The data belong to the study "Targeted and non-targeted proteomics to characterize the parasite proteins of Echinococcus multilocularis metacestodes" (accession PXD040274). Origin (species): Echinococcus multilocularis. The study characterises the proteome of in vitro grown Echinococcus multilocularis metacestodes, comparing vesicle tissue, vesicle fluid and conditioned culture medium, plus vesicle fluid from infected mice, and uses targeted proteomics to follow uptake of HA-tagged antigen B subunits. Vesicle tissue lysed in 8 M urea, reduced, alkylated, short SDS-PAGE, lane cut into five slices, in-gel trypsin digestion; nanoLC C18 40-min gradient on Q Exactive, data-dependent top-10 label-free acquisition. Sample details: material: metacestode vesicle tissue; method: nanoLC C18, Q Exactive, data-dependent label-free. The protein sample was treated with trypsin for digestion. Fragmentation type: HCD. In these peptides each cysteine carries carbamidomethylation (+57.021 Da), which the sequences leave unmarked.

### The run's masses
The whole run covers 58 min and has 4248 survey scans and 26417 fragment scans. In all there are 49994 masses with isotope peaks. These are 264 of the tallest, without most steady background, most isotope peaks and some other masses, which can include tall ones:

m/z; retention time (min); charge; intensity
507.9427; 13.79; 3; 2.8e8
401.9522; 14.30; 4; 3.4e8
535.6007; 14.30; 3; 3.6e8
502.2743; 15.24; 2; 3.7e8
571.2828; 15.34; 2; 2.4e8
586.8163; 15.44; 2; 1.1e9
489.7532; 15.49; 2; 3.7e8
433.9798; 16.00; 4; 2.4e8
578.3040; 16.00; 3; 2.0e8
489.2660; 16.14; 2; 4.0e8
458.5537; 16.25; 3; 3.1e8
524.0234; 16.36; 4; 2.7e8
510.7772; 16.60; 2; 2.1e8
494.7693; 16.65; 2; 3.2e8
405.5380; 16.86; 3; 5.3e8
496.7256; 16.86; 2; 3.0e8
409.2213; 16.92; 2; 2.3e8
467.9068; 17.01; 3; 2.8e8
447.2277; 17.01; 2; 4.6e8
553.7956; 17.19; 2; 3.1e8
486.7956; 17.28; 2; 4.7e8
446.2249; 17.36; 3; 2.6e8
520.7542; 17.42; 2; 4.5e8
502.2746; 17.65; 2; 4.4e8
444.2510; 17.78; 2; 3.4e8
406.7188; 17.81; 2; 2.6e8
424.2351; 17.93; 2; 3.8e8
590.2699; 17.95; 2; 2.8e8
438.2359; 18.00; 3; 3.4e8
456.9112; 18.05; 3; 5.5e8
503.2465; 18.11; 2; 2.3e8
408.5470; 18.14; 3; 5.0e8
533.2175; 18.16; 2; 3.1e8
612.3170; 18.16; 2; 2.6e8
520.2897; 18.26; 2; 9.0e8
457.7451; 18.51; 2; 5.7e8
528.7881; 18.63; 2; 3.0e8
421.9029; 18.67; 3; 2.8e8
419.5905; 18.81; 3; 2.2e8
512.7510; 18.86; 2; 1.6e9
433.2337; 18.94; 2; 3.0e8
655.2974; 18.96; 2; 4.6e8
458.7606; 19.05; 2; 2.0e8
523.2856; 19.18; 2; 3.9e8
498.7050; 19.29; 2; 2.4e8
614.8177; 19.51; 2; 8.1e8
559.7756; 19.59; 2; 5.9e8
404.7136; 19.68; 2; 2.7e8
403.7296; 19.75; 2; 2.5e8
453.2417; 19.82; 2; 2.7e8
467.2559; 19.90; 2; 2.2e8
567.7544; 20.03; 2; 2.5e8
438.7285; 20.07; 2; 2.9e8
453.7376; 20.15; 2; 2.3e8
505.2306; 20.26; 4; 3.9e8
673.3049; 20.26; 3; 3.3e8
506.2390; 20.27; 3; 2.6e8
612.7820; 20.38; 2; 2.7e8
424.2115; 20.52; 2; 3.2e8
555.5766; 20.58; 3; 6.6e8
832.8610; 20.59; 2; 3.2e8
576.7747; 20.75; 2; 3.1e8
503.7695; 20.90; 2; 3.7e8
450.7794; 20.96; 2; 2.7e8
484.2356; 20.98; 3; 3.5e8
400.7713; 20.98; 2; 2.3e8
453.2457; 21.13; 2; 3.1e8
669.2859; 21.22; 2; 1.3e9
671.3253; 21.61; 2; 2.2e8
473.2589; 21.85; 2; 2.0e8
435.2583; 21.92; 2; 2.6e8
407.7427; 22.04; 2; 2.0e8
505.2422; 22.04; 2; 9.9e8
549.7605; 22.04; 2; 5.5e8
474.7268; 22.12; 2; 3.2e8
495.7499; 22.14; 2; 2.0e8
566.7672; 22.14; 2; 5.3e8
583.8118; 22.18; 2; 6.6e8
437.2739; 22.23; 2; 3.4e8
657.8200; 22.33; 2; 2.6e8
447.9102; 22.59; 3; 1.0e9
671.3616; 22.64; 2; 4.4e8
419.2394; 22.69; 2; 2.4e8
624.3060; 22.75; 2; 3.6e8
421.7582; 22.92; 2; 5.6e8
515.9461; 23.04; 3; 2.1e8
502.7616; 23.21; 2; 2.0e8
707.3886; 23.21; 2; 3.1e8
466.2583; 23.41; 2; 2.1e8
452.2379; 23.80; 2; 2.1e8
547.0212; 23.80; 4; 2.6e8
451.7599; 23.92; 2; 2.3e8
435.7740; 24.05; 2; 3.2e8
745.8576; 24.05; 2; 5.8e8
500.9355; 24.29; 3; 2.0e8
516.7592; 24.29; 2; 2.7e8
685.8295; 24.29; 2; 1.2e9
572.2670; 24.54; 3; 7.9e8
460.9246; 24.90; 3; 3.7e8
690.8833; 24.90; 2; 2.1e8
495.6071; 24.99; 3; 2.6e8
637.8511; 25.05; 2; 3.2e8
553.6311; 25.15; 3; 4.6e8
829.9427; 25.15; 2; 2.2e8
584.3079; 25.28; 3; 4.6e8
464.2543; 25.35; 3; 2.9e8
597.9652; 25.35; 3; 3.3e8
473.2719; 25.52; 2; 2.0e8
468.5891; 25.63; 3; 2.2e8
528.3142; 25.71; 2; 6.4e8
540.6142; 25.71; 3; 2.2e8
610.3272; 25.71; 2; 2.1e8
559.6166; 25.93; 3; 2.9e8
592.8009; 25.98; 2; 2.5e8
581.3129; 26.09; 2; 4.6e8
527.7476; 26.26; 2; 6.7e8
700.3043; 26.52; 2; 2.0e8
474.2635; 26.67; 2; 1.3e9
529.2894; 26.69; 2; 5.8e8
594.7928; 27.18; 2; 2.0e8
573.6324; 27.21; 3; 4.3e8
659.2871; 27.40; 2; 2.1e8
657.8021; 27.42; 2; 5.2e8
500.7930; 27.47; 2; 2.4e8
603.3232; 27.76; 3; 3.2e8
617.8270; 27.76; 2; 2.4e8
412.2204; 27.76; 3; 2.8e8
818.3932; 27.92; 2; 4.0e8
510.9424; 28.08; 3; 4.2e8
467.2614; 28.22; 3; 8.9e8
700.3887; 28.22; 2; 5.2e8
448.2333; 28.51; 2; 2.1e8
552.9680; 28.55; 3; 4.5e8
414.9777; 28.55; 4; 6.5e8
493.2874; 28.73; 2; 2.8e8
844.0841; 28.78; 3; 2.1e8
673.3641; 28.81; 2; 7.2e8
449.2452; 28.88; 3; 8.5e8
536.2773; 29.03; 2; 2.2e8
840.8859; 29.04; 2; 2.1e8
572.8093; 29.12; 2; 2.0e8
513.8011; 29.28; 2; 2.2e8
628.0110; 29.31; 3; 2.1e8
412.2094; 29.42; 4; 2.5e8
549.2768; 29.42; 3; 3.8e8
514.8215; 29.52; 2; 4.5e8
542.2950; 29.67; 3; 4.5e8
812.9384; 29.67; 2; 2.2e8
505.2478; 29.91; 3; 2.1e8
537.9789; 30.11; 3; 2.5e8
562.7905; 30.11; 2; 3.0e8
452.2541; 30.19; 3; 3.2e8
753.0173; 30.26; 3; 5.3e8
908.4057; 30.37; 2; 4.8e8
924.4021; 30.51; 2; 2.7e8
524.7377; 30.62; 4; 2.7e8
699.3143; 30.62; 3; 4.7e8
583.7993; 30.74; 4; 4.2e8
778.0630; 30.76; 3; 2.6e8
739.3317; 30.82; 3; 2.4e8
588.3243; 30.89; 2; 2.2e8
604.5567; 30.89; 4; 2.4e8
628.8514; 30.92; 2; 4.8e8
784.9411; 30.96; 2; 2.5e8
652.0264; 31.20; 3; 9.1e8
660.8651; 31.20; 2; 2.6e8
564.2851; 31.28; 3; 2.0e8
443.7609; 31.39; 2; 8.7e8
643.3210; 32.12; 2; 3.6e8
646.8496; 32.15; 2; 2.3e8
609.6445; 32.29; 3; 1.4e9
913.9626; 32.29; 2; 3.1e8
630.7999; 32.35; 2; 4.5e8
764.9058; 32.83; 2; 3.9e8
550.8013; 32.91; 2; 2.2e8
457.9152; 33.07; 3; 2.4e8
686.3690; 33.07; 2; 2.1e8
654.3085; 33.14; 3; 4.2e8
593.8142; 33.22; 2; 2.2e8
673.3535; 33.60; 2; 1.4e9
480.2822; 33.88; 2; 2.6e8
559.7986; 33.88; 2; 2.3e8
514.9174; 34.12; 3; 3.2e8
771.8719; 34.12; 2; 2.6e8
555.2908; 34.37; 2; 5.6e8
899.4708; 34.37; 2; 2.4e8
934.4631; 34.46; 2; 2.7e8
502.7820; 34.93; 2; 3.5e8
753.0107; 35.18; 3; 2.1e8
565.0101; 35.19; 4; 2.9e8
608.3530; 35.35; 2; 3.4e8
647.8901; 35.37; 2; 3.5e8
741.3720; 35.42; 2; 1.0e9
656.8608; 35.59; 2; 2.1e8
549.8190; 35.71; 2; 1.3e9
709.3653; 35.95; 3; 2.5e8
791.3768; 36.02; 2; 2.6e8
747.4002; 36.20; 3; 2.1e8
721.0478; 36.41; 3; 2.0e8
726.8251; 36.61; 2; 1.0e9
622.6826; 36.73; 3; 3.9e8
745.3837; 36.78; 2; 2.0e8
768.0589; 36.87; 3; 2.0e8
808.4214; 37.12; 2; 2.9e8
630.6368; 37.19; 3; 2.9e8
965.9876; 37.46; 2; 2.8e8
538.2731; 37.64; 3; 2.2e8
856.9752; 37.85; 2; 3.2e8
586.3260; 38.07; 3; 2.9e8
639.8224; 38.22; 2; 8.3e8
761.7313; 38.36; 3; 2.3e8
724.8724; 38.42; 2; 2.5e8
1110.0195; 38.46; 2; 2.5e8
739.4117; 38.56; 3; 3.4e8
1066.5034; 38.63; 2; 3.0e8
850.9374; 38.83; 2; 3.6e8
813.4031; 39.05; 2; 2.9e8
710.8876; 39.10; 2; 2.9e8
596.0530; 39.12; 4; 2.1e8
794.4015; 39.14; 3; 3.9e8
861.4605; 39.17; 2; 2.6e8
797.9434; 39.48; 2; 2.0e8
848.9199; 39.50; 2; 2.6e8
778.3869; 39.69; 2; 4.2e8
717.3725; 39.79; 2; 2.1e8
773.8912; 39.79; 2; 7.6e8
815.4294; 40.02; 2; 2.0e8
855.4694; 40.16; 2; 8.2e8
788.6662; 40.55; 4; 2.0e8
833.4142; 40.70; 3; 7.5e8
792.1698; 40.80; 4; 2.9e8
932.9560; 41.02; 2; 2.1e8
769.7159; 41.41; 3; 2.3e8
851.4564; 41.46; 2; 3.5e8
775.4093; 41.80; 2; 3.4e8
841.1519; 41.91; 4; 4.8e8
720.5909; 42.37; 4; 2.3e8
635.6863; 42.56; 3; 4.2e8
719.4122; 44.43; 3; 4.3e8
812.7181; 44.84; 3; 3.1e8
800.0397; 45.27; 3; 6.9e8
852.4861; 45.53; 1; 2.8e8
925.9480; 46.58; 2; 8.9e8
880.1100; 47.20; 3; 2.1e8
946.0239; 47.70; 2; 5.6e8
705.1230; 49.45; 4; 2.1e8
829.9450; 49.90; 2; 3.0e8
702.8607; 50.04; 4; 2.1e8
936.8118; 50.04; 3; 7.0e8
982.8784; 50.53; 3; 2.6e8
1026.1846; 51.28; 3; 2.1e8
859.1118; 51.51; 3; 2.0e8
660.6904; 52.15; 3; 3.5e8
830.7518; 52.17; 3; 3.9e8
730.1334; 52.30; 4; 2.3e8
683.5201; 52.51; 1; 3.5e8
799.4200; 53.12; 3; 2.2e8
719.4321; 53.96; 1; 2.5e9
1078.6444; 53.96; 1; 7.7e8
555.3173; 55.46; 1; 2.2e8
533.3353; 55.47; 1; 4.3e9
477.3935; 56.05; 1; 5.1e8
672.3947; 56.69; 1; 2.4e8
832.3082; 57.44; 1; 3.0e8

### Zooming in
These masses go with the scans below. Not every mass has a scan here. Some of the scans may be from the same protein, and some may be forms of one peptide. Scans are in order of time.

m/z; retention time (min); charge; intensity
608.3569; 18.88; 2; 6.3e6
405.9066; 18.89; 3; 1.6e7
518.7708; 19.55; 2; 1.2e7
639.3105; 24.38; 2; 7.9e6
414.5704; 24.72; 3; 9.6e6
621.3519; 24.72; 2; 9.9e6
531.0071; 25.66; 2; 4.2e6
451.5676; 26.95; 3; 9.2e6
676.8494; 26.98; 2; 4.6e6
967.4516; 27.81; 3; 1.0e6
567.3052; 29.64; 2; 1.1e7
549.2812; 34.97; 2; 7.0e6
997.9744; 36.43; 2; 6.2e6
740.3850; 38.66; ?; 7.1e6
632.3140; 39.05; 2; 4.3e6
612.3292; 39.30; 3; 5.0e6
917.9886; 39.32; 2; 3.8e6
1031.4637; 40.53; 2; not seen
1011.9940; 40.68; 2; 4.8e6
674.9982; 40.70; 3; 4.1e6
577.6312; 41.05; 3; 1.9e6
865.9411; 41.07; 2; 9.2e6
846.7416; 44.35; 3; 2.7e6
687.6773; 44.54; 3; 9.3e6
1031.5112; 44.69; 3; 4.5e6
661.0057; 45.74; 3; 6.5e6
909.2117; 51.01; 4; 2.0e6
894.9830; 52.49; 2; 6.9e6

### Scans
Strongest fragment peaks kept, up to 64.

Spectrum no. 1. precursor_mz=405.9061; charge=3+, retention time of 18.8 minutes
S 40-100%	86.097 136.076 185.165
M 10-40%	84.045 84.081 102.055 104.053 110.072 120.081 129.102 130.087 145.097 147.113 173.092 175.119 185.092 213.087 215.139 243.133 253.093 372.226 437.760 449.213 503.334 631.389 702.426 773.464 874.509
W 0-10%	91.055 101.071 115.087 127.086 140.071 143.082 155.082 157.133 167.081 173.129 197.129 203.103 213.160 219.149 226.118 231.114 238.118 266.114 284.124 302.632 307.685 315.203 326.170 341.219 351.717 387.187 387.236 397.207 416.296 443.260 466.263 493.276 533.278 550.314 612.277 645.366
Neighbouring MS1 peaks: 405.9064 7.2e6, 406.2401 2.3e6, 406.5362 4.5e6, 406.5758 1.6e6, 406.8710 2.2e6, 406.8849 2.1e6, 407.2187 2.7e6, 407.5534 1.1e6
Rank 1: VLETAAQSLRK (prob. 99%)
Ion assignments: immonium L/I = 86.097; a2 = 185.165; y1-H2O = 129.102; immonium K-NH3 = 84.081; y6 = 702.426; y4 = 503.334; y1 = 147.113; y5 = 631.389; y7 = 773.464; immonium E = 102.055; y1-NH3 = 130.087; immonium E-H2O = 84.045; y8 = 874.509; y8^2 = 437.760; y6^2 = 351.717; b2 = 213.160; immonium Q = 101.071; y9-H2O^2 = 493.276; y5-NH3^2 = 307.685; y7^2 = 387.236; y10-NH3^2 = 550.314; y3 = 416.296
Looks chimeric with: DHPVYYAGPAK, charge 3, m/z 406.54; its peaks: b2 = 253.093; y3 = 315.203; y4 = 372.226; y5 = 443.260; b4 = 449.213; b5 = 612.277

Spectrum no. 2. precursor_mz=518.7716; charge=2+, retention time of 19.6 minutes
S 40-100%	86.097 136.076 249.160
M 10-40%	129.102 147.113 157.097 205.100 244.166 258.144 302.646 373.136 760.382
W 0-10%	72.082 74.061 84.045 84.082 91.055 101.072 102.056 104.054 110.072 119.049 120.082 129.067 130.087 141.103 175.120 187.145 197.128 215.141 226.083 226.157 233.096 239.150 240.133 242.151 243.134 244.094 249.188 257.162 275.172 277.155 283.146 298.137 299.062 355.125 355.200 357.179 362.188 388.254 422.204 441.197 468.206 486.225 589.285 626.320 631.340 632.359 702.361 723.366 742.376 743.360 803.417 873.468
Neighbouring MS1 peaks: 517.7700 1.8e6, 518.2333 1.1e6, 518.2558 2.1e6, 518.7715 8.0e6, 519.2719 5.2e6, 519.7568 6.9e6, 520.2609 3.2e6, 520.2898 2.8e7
Rank 1: YIENELQK (prob. 99%)
Ion assignments: immonium Y = 136.076; a2 = 249.160; immonium L/I = 86.097; y6 = 760.382; y1-H2O = 129.102; int ENE = 373.136; y1 = 147.113; y2-NH3 = 258.144; int ENE-H2O = 355.125; immonium K-NH3 = 84.082; y3 = 388.254; y2 = 275.172; y5 = 631.340; y6-H2O = 742.376; int EN = 244.094; immonium Q = 101.072; y2-H2O = 257.162; y1-NH3 = 130.087; b2 = 277.155; immonium E-H2O = 84.045; y7 = 873.468; y6-NH3 = 743.360; int IE-CO = 215.141; int IEN = 357.179; immonium E = 102.056; int IE = 243.134; int LQ = 242.151; int EN-H2O = 226.083

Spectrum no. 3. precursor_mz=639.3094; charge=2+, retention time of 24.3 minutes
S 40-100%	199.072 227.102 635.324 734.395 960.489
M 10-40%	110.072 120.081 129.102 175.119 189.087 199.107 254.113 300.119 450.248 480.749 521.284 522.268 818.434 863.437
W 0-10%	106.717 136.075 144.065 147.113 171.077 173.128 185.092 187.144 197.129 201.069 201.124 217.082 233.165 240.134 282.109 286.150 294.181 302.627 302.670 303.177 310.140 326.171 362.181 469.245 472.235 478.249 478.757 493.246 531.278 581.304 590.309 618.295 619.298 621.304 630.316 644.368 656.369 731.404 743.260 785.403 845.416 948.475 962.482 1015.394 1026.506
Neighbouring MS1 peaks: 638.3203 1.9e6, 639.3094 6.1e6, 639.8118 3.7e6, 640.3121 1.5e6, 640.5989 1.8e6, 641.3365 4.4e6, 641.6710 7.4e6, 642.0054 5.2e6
Rank 1: DTTPEVNAFQR (prob. 99%)
Ion assignments: y8 = 960.489; y6 = 734.395; int PE = 227.102; y5 = 635.324; b2-H2O = 199.072; y8^2 = 480.749; y7 = 863.437; int TP = 199.107; b3-H2O = 300.119; y1 = 175.119; y4 = 521.284; immonium F = 120.081; y9-H2O^2 = 522.268; a2 = 189.087; y3 = 450.248; b2 = 217.082; int PEV = 326.171; y2 = 303.177; y2-NH3 = 286.150; y5-NH3 = 618.295; y9^2 = 531.278; y8-NH3^2 = 472.235

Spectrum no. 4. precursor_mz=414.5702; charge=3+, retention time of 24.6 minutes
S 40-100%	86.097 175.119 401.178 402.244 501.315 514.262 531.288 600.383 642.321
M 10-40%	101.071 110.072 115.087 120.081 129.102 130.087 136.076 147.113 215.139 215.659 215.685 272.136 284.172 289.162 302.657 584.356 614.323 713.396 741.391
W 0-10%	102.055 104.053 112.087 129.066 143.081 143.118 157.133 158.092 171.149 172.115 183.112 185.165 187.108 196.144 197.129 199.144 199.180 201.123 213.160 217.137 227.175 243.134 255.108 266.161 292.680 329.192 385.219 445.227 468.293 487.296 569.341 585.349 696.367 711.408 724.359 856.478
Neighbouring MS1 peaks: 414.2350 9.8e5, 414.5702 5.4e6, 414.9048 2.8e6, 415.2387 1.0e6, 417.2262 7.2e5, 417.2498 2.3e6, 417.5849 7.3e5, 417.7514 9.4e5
Rank 1: REDLQVVLNR (prob. 99%)
Ion assignments: immonium L/I = 86.097; b3 = 401.178; y3 = 402.244; y4 = 501.315; b5 = 642.321; y1 = 175.119; b4 = 514.262; y5 = 600.383; immonium Q = 101.071; a6 = 713.396; y2 = 289.162; y2-NH3 = 272.136; b6 = 741.391; a5 = 614.323; y3-NH3 = 385.219; y1-NH3 = 158.092; immonium E = 102.055; int VL-CO = 185.165; int VV-CO = 171.149; immonium R-NH3 = 112.087; int VL = 213.160; int VV = 199.144; b6-NH3 = 724.359

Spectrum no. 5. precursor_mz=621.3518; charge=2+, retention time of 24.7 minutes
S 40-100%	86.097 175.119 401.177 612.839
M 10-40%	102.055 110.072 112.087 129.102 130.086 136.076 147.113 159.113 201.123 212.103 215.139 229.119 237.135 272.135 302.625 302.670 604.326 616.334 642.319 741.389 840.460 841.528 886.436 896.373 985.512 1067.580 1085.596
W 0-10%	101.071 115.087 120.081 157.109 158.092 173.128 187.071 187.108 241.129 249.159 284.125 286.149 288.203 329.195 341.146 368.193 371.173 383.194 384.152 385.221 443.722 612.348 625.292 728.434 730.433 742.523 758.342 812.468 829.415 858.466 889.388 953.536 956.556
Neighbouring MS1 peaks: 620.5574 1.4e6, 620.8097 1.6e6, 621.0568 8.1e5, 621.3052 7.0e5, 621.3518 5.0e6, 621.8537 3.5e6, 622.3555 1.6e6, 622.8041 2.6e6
The same neutral mass as scan 4, in a different charge state and at about the same time. Shared peaks include scan 4's b3, b5, b6 and y1.
Rank 1: REDLQVVLNR (prob. 99%)
Ion assignments: p-NH3^2 = 612.839; y1 = 175.119; b3 = 401.177; immonium L/I = 86.097; y7 = 841.528; b7 = 840.460; y2-NH3 = 272.135; b5 = 642.319; immonium E = 102.055; b6 = 741.389; int DL-CO = 201.123; int DL = 229.119; b9 = 1067.580; y9 = 1085.596; immonium R-NH3 = 112.087; b8 = 953.536; b3-NH3 = 384.152; y1-NH3 = 158.092; immonium Q = 101.071; y1-H2O = 157.109; y6 = 728.434; y3-NH3 = 385.221; b5-NH3 = 625.292; p-H2O^2 = 612.348; b2 = 286.149; y8 = 956.556

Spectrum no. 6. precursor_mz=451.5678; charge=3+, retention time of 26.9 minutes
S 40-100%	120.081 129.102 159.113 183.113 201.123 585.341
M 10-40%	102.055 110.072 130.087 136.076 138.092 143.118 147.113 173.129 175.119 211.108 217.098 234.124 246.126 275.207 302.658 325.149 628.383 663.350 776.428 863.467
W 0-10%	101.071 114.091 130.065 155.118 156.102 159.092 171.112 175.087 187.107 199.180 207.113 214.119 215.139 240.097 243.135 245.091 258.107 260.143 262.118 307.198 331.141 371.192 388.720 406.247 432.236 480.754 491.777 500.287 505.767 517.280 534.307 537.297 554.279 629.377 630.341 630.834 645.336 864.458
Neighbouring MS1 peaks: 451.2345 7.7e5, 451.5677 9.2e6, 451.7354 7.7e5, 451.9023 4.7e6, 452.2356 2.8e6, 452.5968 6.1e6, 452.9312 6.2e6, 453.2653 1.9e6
Rank 1: EVNFSLEQMKK (prob. 99%)
Ion assignments: immonium F = 120.081; a2 = 201.123; y1-H2O = 129.102; y5 = 663.350; y7 = 863.467; y1 = 147.113; b3-H2O = 325.149; y6 = 776.428; b2-H2O = 211.108; y2 = 275.207; a1 = 102.055; y1-NH3 = 130.087; y7^2 = 432.236; y5-H2O = 645.336; immonium Q = 101.071; y3 = 406.247; y6^2 = 388.720; y4 = 534.307; y8^2 = 505.767; y4-NH3 = 517.280; y9-NH3^2 = 554.279; int LEQ = 371.192

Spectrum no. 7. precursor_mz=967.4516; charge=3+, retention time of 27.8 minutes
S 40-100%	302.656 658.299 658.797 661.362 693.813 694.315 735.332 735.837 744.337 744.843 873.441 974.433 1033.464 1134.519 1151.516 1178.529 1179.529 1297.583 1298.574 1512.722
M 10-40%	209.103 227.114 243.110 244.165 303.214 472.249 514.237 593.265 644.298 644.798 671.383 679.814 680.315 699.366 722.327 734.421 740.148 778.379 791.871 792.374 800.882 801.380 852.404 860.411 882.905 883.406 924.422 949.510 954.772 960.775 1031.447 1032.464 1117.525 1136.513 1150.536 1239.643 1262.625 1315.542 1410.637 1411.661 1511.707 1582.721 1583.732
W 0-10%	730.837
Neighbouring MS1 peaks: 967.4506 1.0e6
Rank 1: SRVENICDGFHATLYTCPDTQEKR at M+3 (prob. 99%)
Ion assignments: b10 M+1 = 1179.529; b10 = 1178.529; y7 = 873.441; b11-NH3 = 1298.574; b13-NH3^2 = 735.837; y10 = 1297.583; b11^2 M+1 = 658.797; b11^2 = 658.299; y9 = 1134.519; b13^2 M+1 = 744.843; b8 = 974.433; b12^2 M+1 = 694.315; y5 = 661.362; b13^2 = 744.337; b12^2 = 693.813; b13-H2O^2 = 735.332; y12 M+1 = 1512.722; y8 = 1033.464; a10 = 1150.536; b14-NH3 = 1583.732; b14-NH3^2 = 792.374; b9 = 1031.447; y2 = 303.214; y12 = 1511.707; b14-H2O = 1582.721; y13^2 = 791.871; p-NH3^3 = 960.775; b2-NH3 = 227.114; b14^2 M+1 = 801.380; int HA = 209.103; b16-NH3^2 = 924.422; y14^2 = 860.411; b6 = 699.366; b4 = 472.249; a6 = 671.383; b14^2 = 800.882

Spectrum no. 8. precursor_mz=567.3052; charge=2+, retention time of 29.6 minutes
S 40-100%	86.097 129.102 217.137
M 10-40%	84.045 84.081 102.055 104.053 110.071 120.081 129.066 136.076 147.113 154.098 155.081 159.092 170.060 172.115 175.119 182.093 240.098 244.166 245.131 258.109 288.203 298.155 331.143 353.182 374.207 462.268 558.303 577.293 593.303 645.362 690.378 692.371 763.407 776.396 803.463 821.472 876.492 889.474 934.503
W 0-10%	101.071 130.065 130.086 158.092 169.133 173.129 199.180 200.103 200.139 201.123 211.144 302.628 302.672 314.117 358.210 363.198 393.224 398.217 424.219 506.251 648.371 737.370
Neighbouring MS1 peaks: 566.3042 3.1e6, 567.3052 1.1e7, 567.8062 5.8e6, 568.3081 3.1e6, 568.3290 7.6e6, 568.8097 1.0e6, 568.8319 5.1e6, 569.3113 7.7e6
Rank 1: QAMLLDVTSR (prob. 99%)
Ion assignments: immonium L/I = 86.097; y6 = 690.378; y1 = 175.119; y5 = 577.293; immonium M = 104.053; b2-H2O = 182.093; y4 = 462.268; y8 = 934.503; p-H2O^2 = 558.303; y7 = 803.463; immonium Q-NH3 = 84.045; b3 = 331.143; b2 = 200.103; a1 = 101.071; b3-NH3 = 314.117; y3 = 363.198; y1-NH3 = 158.092

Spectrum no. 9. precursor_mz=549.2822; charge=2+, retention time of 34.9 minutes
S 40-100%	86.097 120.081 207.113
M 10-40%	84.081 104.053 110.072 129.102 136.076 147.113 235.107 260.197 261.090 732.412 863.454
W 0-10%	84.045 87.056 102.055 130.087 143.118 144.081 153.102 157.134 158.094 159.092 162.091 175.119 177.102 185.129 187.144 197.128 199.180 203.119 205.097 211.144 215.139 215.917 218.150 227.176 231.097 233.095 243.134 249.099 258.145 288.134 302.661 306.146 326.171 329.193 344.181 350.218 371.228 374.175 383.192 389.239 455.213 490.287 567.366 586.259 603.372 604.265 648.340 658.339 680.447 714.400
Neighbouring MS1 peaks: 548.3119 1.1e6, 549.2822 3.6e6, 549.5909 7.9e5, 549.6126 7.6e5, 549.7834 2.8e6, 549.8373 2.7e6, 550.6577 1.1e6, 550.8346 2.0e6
Rank 1: SFMELTELK (prob. 99%)
Ion assignments: a2 = 207.113; immonium L/I = 86.097; immonium F = 120.081; y1-H2O = 129.102; b2 = 235.107; immonium M = 104.053; y1 = 147.113; immonium K-NH3 = 84.081; y7 = 863.454; y6 = 732.412; y2 = 260.197; int ME = 261.090; y5 = 603.372; y4 = 490.287; y1-NH3 = 130.087; int ELT-H2O = 326.171; immonium E = 102.055; int LT-CO = 187.144; int LT = 215.139; int ELT = 344.181; y3-H2O = 371.228; int TE = 231.097; immonium E-H2O = 84.045; int ME-CO = 233.095; int MEL = 374.175; y6-H2O = 714.400; y3 = 389.239; int LT-H2O = 197.128; int EL = 243.134

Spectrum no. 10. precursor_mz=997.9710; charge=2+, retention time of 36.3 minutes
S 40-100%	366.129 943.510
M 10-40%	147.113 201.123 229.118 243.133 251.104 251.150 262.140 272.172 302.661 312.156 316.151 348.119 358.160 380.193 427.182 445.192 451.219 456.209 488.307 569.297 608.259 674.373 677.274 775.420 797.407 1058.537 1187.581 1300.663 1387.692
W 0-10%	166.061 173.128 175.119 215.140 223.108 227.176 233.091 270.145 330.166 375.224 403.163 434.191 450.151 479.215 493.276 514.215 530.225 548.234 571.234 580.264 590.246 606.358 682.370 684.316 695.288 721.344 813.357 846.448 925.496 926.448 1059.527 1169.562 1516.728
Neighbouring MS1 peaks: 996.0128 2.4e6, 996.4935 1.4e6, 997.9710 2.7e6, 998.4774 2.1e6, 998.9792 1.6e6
Rank 1: YSDLESIEDPATGELLDK (prob. 99%)
Ion assignments: y9 = 943.510; b3 = 366.129; b3-H2O = 348.119; y11 = 1187.581; y13 = 1387.692; y10 = 1058.537; int LE = 243.133; int SI = 201.123; y4 = 488.307; y6 = 674.373; int SDLE = 445.192; y7 = 775.420; y2 = 262.140; a4 = 451.219; int DL = 229.118; int PATGEL = 569.297; int SDL = 316.151; b6-H2O = 677.274; b5 = 608.259; int DLE = 358.160; b2 = 251.104; y12 = 1300.663; int LES-H2O = 312.156; y1 = 147.113; int PATGE = 456.209; b4 = 479.215; y3 = 375.224; a5 = 580.264; int LE-CO = 215.140; a2 = 223.108; y14 = 1516.728; b5-H2O = 590.246; int LES = 330.166; y11-H2O = 1169.562; b6 = 695.288; int PAT = 270.145; int SI-CO = 173.128; int LL = 227.176; y9-H2O = 925.496; b2-H2O = 233.091

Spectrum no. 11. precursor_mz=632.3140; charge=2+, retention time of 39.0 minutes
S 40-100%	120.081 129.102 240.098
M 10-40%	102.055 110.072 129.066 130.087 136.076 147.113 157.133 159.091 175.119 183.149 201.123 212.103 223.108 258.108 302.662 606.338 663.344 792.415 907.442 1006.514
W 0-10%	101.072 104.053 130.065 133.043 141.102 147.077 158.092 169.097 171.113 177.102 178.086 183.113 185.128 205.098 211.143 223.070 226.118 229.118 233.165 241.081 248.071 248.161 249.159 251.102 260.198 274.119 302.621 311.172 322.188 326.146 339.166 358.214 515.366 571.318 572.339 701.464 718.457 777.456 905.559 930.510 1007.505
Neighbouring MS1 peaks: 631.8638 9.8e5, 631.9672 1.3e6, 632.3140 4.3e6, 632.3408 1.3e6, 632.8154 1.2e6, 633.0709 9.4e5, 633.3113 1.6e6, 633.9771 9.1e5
Rank 1: EQVDWGNLFR (prob. 90%)
Ion assignments: immonium F = 120.081; b2-H2O = 240.098; y6 = 792.415; y1 = 175.119; y5 = 606.338; y7 = 907.442; immonium W = 159.091; a1 = 102.055; y8 = 1006.514; b2 = 258.108; y2 = 322.188; y1-NH3 = 158.092; b3-H2O = 339.166; immonium Q = 101.072; b2-NH3 = 241.081

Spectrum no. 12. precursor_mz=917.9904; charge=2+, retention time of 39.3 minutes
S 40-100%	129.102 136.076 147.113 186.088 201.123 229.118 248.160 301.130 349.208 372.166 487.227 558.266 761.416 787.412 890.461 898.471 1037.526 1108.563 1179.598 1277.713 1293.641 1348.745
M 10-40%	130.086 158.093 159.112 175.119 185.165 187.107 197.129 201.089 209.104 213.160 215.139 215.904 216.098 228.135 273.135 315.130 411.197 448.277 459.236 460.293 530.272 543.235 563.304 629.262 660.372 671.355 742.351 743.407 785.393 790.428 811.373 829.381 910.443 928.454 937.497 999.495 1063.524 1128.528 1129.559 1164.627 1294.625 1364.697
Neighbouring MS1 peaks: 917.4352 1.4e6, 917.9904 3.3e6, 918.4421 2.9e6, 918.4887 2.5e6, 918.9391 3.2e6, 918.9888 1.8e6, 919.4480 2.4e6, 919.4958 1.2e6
Rank 1: SVYHALNLFNLDVTTK (prob. 99%)
Ion assignments: b5 = 558.266; immonium Y = 136.076; y1-H2O = 129.102; y1 = 147.113; b4 = 487.227; y3 = 349.208; int YHA = 372.166; b8 = 898.471; y2 = 248.160; y11 = 1277.713; y12 = 1348.745; y4 = 448.277; y13^2 = 743.407; y1-NH3 = 130.086; a4 = 459.236; y10 = 1164.627; y8 = 937.497; b7 = 785.393; a2 = 159.112; y7 = 790.428; a5 = 530.272; b2 = 187.107; b6 = 671.355; y5 = 563.304
Looks chimeric with: DLENANAAFETAEATLR, charge 2, m/z 918.44; its peaks: y1 = 175.119; b2 = 229.118; y6 = 660.372; y7 = 761.416; y8 = 890.461; y9 = 1037.526; y10 = 1108.563; y11 = 1179.598; y12 = 1293.641

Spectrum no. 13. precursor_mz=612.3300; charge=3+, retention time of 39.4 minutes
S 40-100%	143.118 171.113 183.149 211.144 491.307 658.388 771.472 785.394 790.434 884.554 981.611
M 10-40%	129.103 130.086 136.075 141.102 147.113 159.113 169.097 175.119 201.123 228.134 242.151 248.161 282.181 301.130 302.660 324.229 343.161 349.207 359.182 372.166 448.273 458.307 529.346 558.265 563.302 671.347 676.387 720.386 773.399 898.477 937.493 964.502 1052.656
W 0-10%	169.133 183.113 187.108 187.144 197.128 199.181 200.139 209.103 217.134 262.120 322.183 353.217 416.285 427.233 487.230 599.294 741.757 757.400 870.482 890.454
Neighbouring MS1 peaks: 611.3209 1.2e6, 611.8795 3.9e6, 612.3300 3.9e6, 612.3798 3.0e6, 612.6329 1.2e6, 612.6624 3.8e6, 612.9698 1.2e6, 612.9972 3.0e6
The same neutral mass as scan 12, at another charge and at about the same time. The peaks in common include scan 12's b8, y1, y2, y3, y4, y5, y7 and y8.
Rank 1: SVYHALNLFNLDVTTK (prob. 99%)
Ion assignments: y6-H2O = 658.388; b7 = 785.394; y7 = 790.434; b8 = 898.477; y5 = 563.302; a2 = 159.113; b2-H2O = 169.097; y3 = 349.207; b5 = 558.265; y1-H2O = 129.103; y4 = 448.273; y2 = 248.161; y1 = 147.113; immonium Y = 136.075; b6 = 671.347; y6 = 676.387; y8 = 937.493; y7-NH3 = 773.399; int NLD = 343.161; y1-NH3 = 130.086; int YHA = 372.166; b4 = 487.230; b2 = 187.108; a7 = 757.400; a8 = 870.482

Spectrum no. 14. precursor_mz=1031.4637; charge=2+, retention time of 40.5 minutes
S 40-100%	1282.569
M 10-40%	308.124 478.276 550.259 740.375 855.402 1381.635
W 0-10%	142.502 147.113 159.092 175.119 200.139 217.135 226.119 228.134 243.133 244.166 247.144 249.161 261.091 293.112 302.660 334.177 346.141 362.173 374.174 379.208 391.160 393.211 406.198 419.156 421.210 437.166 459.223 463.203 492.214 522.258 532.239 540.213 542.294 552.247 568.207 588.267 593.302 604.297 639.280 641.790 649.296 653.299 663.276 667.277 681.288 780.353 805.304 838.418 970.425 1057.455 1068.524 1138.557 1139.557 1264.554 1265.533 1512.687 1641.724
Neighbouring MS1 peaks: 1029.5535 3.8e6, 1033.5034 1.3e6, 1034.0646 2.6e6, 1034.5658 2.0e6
Rank 1: SGYIEMVPQSDDFDVGFR (prob. 99%)
Ion assignments: y11 = 1282.569; b3 = 308.124; y4 = 478.276; y6 = 740.375; b5 = 550.259; y7 = 855.402; y12 = 1381.635; b6 = 681.288; y1 = 175.119; int IE = 243.133; b5-H2O = 532.239; y9 = 1057.455; y3 = 379.208; int FDV = 362.173; b6-H2O = 663.276; y13 = 1512.687; a5 = 522.258; b4 = 421.210; a6 = 653.299; int IEM = 374.174; y11^2 = 641.790; int YIE = 406.198; y11-H2O = 1264.554; y11-NH3 = 1265.533; int PQ = 226.119; a4 = 393.211; y14 = 1641.724; b7 = 780.353; int EM = 261.091; y5 = 593.302; int GYI = 334.177; y8 = 970.425

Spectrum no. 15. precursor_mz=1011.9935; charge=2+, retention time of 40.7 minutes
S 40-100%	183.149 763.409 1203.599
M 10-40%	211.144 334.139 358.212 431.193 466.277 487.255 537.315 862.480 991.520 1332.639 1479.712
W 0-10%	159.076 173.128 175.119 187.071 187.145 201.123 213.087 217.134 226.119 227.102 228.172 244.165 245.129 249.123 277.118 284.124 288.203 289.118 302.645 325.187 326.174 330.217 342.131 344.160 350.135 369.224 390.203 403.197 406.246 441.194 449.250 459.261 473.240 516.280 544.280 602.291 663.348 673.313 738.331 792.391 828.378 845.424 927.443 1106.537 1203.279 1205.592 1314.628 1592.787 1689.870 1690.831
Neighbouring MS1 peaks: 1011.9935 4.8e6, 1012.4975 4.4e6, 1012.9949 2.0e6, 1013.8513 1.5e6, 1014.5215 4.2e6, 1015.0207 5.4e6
Rank 1: DAFPIFEPDEVPEAPPPR (prob. 99%)
Ion assignments: y11 = 1203.599; y7 = 763.409; int PI-CO = 183.149; y4 = 466.277; int PI = 211.144; y9-H2O^2 = 487.255; y13 = 1479.712; int FPI = 358.212; y12 = 1332.639; y9 = 991.520; y5 = 537.315; y8 = 862.480; b4 = 431.193; b3 = 334.139; int FE = 277.118; b2 = 187.071; y4-NH3 = 449.250; y12-H2O = 1314.628; int EPD = 342.131; b5 = 544.280; y10 = 1106.537; y1 = 175.119; y3 = 369.224; int FP = 245.129; y14 = 1592.787; a5 = 516.280; a2 = 159.076; y15^2 = 845.424; a4 = 403.197; int PD = 213.087; int FP-CO = 217.134; int FE-CO = 249.123; int EVP = 326.174; int IFE = 390.203; int EP = 227.102

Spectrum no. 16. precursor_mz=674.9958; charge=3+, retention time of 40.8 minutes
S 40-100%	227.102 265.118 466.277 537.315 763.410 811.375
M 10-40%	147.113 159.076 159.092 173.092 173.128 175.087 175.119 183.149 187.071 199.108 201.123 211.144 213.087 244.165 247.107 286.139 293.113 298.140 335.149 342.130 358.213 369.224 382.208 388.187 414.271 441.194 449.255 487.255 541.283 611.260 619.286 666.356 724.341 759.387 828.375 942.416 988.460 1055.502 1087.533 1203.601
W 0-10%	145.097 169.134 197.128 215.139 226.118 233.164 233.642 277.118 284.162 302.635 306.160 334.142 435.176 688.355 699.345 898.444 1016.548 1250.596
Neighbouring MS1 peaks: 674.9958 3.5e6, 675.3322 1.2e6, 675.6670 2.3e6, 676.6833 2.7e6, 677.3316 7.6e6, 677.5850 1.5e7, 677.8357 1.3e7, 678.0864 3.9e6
Same neutral mass as scan 15, in a different charge state and at about the same time. The peaks in common include scan 15's b2, b3, y1, y3, y4, y5, y7 and y11.
Rank 1: DAFPIFEPDEVPEAPPPR (prob. 99%)
Ion assignments: y7 = 763.410; y4 = 466.277; y5 = 537.315; y7^2 = 382.208; y6 = 666.356; y1 = 175.119; int PEA = 298.140; y9-H2O^2 = 487.255; int EPD = 342.130; y11 = 1203.601; int FPI = 358.213; a2 = 159.076; y3 = 369.224; int PDEV = 441.194; y4-NH3 = 449.255; b2 = 187.071; y4^2 = 233.642; b3 = 334.142

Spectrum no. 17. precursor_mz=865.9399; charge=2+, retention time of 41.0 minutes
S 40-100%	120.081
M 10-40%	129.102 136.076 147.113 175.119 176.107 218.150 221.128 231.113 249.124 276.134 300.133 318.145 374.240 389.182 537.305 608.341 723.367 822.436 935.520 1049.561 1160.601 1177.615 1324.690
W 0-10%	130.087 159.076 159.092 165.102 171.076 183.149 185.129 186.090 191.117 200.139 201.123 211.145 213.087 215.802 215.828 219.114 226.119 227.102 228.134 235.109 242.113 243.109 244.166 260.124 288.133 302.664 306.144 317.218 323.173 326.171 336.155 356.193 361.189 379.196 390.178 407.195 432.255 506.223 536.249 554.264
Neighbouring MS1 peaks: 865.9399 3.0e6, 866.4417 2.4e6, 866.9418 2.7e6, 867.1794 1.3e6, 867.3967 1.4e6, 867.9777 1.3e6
Rank 1: FTSAFQNIVDAYGVAK (prob. 99%)
Ion assignments: immonium F = 120.081; y8 = 822.436; b3-H2O = 318.145; immonium Y = 136.076; y6 = 608.341; y10 = 1049.561; y7 = 723.367; y4 = 374.240; y2 = 218.150; b2-H2O = 231.113; a2 = 221.128; y1-H2O = 129.102; b4-H2O = 389.182; int FQ = 276.134; y1 = 147.113; y5 = 537.305; b2 = 249.124; y9 = 935.520; y12 = 1324.690; y11 = 1177.615; y11-NH3 = 1160.601; int TSA-H2O = 242.113; int FQN = 390.178; y2-H2O = 200.139; y1-NH3 = 130.087; b4 = 407.195; y2-NH3 = 201.123; y3 = 317.218; a4 = 379.196; int AF-CO = 191.117; int NI = 228.134; int SA = 159.076; int AF = 219.114; int QN = 243.109; b5 = 554.264; b3 = 336.155; int SAF = 306.144; int QNI = 356.193; int SAF-H2O = 288.133; int TSA = 260.124; b5-H2O = 536.249; int AY = 235.109

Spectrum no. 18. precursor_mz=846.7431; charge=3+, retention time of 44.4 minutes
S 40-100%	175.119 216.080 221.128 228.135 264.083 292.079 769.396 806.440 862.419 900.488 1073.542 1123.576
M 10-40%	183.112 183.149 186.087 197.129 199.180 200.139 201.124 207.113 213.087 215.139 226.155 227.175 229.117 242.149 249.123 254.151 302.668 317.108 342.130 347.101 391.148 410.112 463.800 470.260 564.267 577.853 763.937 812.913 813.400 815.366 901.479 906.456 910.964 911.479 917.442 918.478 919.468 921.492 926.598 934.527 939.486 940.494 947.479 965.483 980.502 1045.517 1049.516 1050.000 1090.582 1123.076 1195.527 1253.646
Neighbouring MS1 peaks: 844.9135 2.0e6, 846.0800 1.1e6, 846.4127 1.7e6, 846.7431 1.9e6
Rank 1: CMVGECWSAVSDLDAVQIALRR at M+2 (prob. 90%)
Ion assignments: y19^2 = 1073.542; y1 = 175.119; b2 = 292.079; a2 = 264.083; y20^2 M+1 = 1123.576; y16^2 = 900.488; y20^2 = 1123.076; y17^2 = 980.502; y8 = 926.598; int GEC = 347.101; y10^2 = 577.853; b3 = 391.148; y8^2 = 463.800; y14^2 = 763.937

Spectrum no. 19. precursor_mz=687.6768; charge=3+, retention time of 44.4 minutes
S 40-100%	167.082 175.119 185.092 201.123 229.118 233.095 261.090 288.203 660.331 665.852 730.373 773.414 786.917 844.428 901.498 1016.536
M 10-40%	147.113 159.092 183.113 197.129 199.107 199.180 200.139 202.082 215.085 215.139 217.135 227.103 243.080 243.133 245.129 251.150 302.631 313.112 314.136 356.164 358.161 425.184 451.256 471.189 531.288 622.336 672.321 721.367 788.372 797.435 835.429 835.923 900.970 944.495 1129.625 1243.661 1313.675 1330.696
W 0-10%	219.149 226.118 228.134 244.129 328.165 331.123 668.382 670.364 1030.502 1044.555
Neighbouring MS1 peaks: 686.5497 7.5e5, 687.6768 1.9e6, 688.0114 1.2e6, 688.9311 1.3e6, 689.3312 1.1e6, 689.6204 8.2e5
Rank 1: EMLDLESNLDKLENELR (prob. 99%)
Ion assignments: a2 = 233.095; int LD = 229.118; y6 = 773.414; y8 = 1016.536; int LD-CO = 201.123; y14^2 = 844.428; y5 = 660.331; y11^2 = 665.852; y2 = 288.203; y1 = 175.119; y12^2 = 730.373; y13^2 = 786.917; b2 = 261.090; y4 = 531.288; y15^2 = 900.970; b4-H2O = 471.189; y12-H2O^2 = 721.367; b3-H2O = 356.164; int SN = 202.082; y9 = 1129.625; y11 = 1330.696; int LE = 243.133; b2-H2O = 243.080; int ML-CO = 217.135; int DLE = 358.161; int LE-CO = 215.139; y10^2 = 622.336; int ML = 245.129; int ESN-H2O = 313.112; y14-NH3^2 = 835.923; y10 = 1243.661; y14-H2O^2 = 835.429; int NL-CO = 200.139; y11-NH3 = 1313.675; y7^2 = 451.256; int DK = 244.129; int ESN = 331.123; int NL = 228.134

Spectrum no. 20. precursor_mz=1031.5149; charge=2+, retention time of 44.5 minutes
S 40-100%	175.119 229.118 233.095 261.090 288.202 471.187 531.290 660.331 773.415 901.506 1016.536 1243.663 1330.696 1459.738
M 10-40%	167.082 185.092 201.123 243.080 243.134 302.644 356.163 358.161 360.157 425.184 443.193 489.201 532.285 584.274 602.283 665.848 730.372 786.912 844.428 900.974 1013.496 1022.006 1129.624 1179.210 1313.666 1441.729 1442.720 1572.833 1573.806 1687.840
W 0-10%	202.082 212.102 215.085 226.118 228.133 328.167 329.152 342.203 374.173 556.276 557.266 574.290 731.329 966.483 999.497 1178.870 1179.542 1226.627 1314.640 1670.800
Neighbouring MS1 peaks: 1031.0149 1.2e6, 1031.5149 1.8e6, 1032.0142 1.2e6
Rank 1: EMLDLESNLDKLENELR at M+1 (prob. 99%)
Ion assignments: y7 = 901.506; y11 = 1330.696; a2 = 233.095; b2 = 261.090; y8 = 1016.536; y2 = 288.202; b4-H2O = 471.187; int LD = 229.118; y6 = 773.415; y5 = 660.331; y12 = 1459.738; y4 = 531.290; y1 = 175.119; y10 = 1243.663; b4 = 489.201; p-H2O^2 = 1022.006; y9 = 1129.624; y13^2 = 786.912; b3-H2O = 356.163; y11^2 = 665.848; int LD-CO = 201.123; int DLE = 358.161; y15^2 = 900.974; y14 = 1687.840; y11-NH3 = 1313.666; y14^2 = 844.428; int LE = 243.134; y13 = 1572.833; b2-H2O = 243.080; y12^2 = 730.372; y12-NH3 = 1442.720; int MLD = 360.157; y12-H2O = 1441.729; b5-H2O = 584.274; b5 = 602.283; int NL = 228.133; int LDL = 342.203; int SN = 202.082; y10-NH3 = 1226.627; a5 = 574.290; b3 = 374.173; y16^2 = 966.483; b6 = 731.329

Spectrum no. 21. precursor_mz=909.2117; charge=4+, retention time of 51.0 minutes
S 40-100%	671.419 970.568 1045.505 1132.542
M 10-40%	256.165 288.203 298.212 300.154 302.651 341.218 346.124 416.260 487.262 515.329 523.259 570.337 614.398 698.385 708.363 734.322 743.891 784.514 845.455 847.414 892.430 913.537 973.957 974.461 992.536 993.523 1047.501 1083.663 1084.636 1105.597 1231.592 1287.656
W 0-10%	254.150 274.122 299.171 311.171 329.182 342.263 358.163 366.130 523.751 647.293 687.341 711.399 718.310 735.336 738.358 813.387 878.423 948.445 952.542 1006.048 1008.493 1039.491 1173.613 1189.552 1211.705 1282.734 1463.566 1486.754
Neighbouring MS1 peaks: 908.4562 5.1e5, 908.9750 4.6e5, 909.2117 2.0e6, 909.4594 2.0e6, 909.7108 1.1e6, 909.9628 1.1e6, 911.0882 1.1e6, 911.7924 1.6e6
Rank 1: SEEMQLSQLILHTDSAYMCIAQLGELGVVQIR at M+1 (prob. 99%)
Ion assignments: y9 = 970.568; y6 = 671.419; y4 = 515.329; y7 = 784.514; y10 = 1083.663; b3 = 346.124; y8 = 913.537; y5 = 614.398; y3 = 416.260; b17^2 M+1 = 974.461; b16^2 = 892.430; y2 = 288.203; int GVV = 256.165; int LGE = 300.154; b17^2 = 973.957; int VQI = 341.218; int QLS = 329.182; y11 = 1211.705; int QLG = 299.171; b14^2 = 813.387; b6 = 718.310; int CI = 274.122; y12 = 1282.734; b18^2 = 1039.491; int QLS-H2O = 311.171; y9-H2O = 952.542

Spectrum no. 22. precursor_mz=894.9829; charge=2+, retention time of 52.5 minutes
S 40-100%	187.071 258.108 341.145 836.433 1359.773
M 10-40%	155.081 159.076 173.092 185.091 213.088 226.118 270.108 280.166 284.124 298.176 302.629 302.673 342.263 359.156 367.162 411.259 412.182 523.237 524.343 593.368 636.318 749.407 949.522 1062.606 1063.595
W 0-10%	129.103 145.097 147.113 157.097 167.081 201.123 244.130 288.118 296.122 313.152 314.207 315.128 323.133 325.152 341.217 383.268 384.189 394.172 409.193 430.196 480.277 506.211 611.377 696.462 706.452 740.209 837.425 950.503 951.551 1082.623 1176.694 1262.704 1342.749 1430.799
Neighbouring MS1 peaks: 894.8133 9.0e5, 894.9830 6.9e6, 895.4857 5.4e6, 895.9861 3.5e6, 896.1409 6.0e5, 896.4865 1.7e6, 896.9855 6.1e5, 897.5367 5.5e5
Rank 1: DAATAPSLLISLINMMK (prob. 99%)
Ion assignments: b4-H2O = 341.145; b2 = 187.071; y12 = 1359.773; y7 = 836.433; b3 = 258.108; b5-H2O = 412.182; y8 = 949.522; y9 = 1062.606; y4 = 523.237; a2 = 159.076; b4 = 359.156; int PSLL = 411.259; int AAT-H2O = 226.118; int PSL = 298.176; y5 = 636.318; int PS = 185.091; int AT-H2O = 155.081; int PSL-H2O = 280.166; int AT = 173.092; int PSLLI = 524.343; y6 = 749.407; int SLL = 314.207; y1 = 147.113; int AAT = 244.130; y1-H2O = 129.103; y11 = 1262.704; int PSLLIS = 611.377; y3 = 409.193; b5 = 430.196; y4-NH3 = 506.211; int LIN = 341.217; y13 = 1430.799; int AT-CO = 145.097; int PS-H2O = 167.081; int PS-CO = 157.097; int SL = 201.123; y12-NH3 = 1342.749

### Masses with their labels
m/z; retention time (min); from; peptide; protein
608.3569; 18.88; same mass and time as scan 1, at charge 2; VLETAAQSLRK; V-type proton ATPase subunit a (A0A087W1M9)
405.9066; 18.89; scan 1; VLETAAQSLRK; V-type proton ATPase subunit a (A0A087W1M9)
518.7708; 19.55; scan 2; YIENELQK; V-type proton ATPase subunit a (A0A087W1M9)
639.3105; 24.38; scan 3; DTTPEVNAFQR; V-type proton ATPase subunit a (A0A087W1M9)
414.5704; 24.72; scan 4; REDLQVVLNR; V-type proton ATPase subunit a (A0A087W1M9)
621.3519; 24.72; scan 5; REDLQVVLNR; V-type proton ATPase subunit a (A0A087W1M9)
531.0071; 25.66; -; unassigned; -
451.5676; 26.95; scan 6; EVNFSLEQMKK; V-type proton ATPase subunit a (A0A087W1M9)
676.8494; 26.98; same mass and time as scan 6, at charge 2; EVNFSLEQMKK; V-type proton ATPase subunit a (A0A087W1M9)
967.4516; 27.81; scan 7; SRVENICDGFHATLYTCPDTQEKR at M+3; V-type proton ATPase subunit a (A0A087W1M9)
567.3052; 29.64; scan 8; QAMLLDVTSR; V-type proton ATPase subunit a (A0A087W1M9)
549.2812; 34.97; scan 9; SFMELTELK; V-type proton ATPase subunit a (A0A087W1M9)
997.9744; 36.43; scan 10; YSDLESIEDPATGELLDK; V-type proton ATPase subunit a (A0A087W1M9)
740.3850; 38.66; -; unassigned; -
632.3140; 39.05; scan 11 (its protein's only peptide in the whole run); EQVDWGNLFR; Carboxypeptidase (A0A087VZN2) (rests on one peptide)
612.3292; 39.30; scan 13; SVYHALNLFNLDVTTK; V-type proton ATPase subunit a (A0A087W1M9)
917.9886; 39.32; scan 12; SVYHALNLFNLDVTTK; V-type proton ATPase subunit a (A0A087W1M9)
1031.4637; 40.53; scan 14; SGYIEMVPQSDDFDVGFR; V-type proton ATPase subunit a (A0A087W1M9)
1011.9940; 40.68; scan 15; DAFPIFEPDEVPEAPPPR; V-type proton ATPase subunit a (A0A087W1M9)
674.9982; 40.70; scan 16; DAFPIFEPDEVPEAPPPR; V-type proton ATPase subunit a (A0A087W1M9)
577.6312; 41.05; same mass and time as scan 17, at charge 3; FTSAFQNIVDAYGVAK; V-type proton ATPase subunit a (A0A087W1M9)
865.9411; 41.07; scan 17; FTSAFQNIVDAYGVAK; V-type proton ATPase subunit a (A0A087W1M9)
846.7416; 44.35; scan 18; CMVGECWSAVSDLDAVQIALRR at M+2; V-type proton ATPase subunit a (A0A087W1M9)
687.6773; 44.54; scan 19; EMLDLESNLDKLENELR; V-type proton ATPase subunit a (A0A087W1M9)
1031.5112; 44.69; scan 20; EMLDLESNLDKLENELR at M+1; V-type proton ATPase subunit a (A0A087W1M9)
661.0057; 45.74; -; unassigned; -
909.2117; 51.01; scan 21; SEEMQLSQLILHTDSAYMCIAQLGELGVVQIR at M+1; V-type proton ATPase subunit a (A0A087W1M9)
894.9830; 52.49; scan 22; DAATAPSLLISLINMMK; V-type proton ATPase subunit a (A0A087W1M9)

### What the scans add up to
- Scans 1, 2, 3, 4, 5, 6, 7, 8, 9, 10, 12, 13, 14, 15, 16, 17, 18, 19, 20, 21 and 22: 17 peptides of V-type proton ATPase subunit a (EmuJ_000227800, A0A087W1M9). These scans cover residues 7-49, 67-129, 171-188, 233-250, 264-307, 315-325, 335-372, 403-418 and 637-653 of its 888 residues.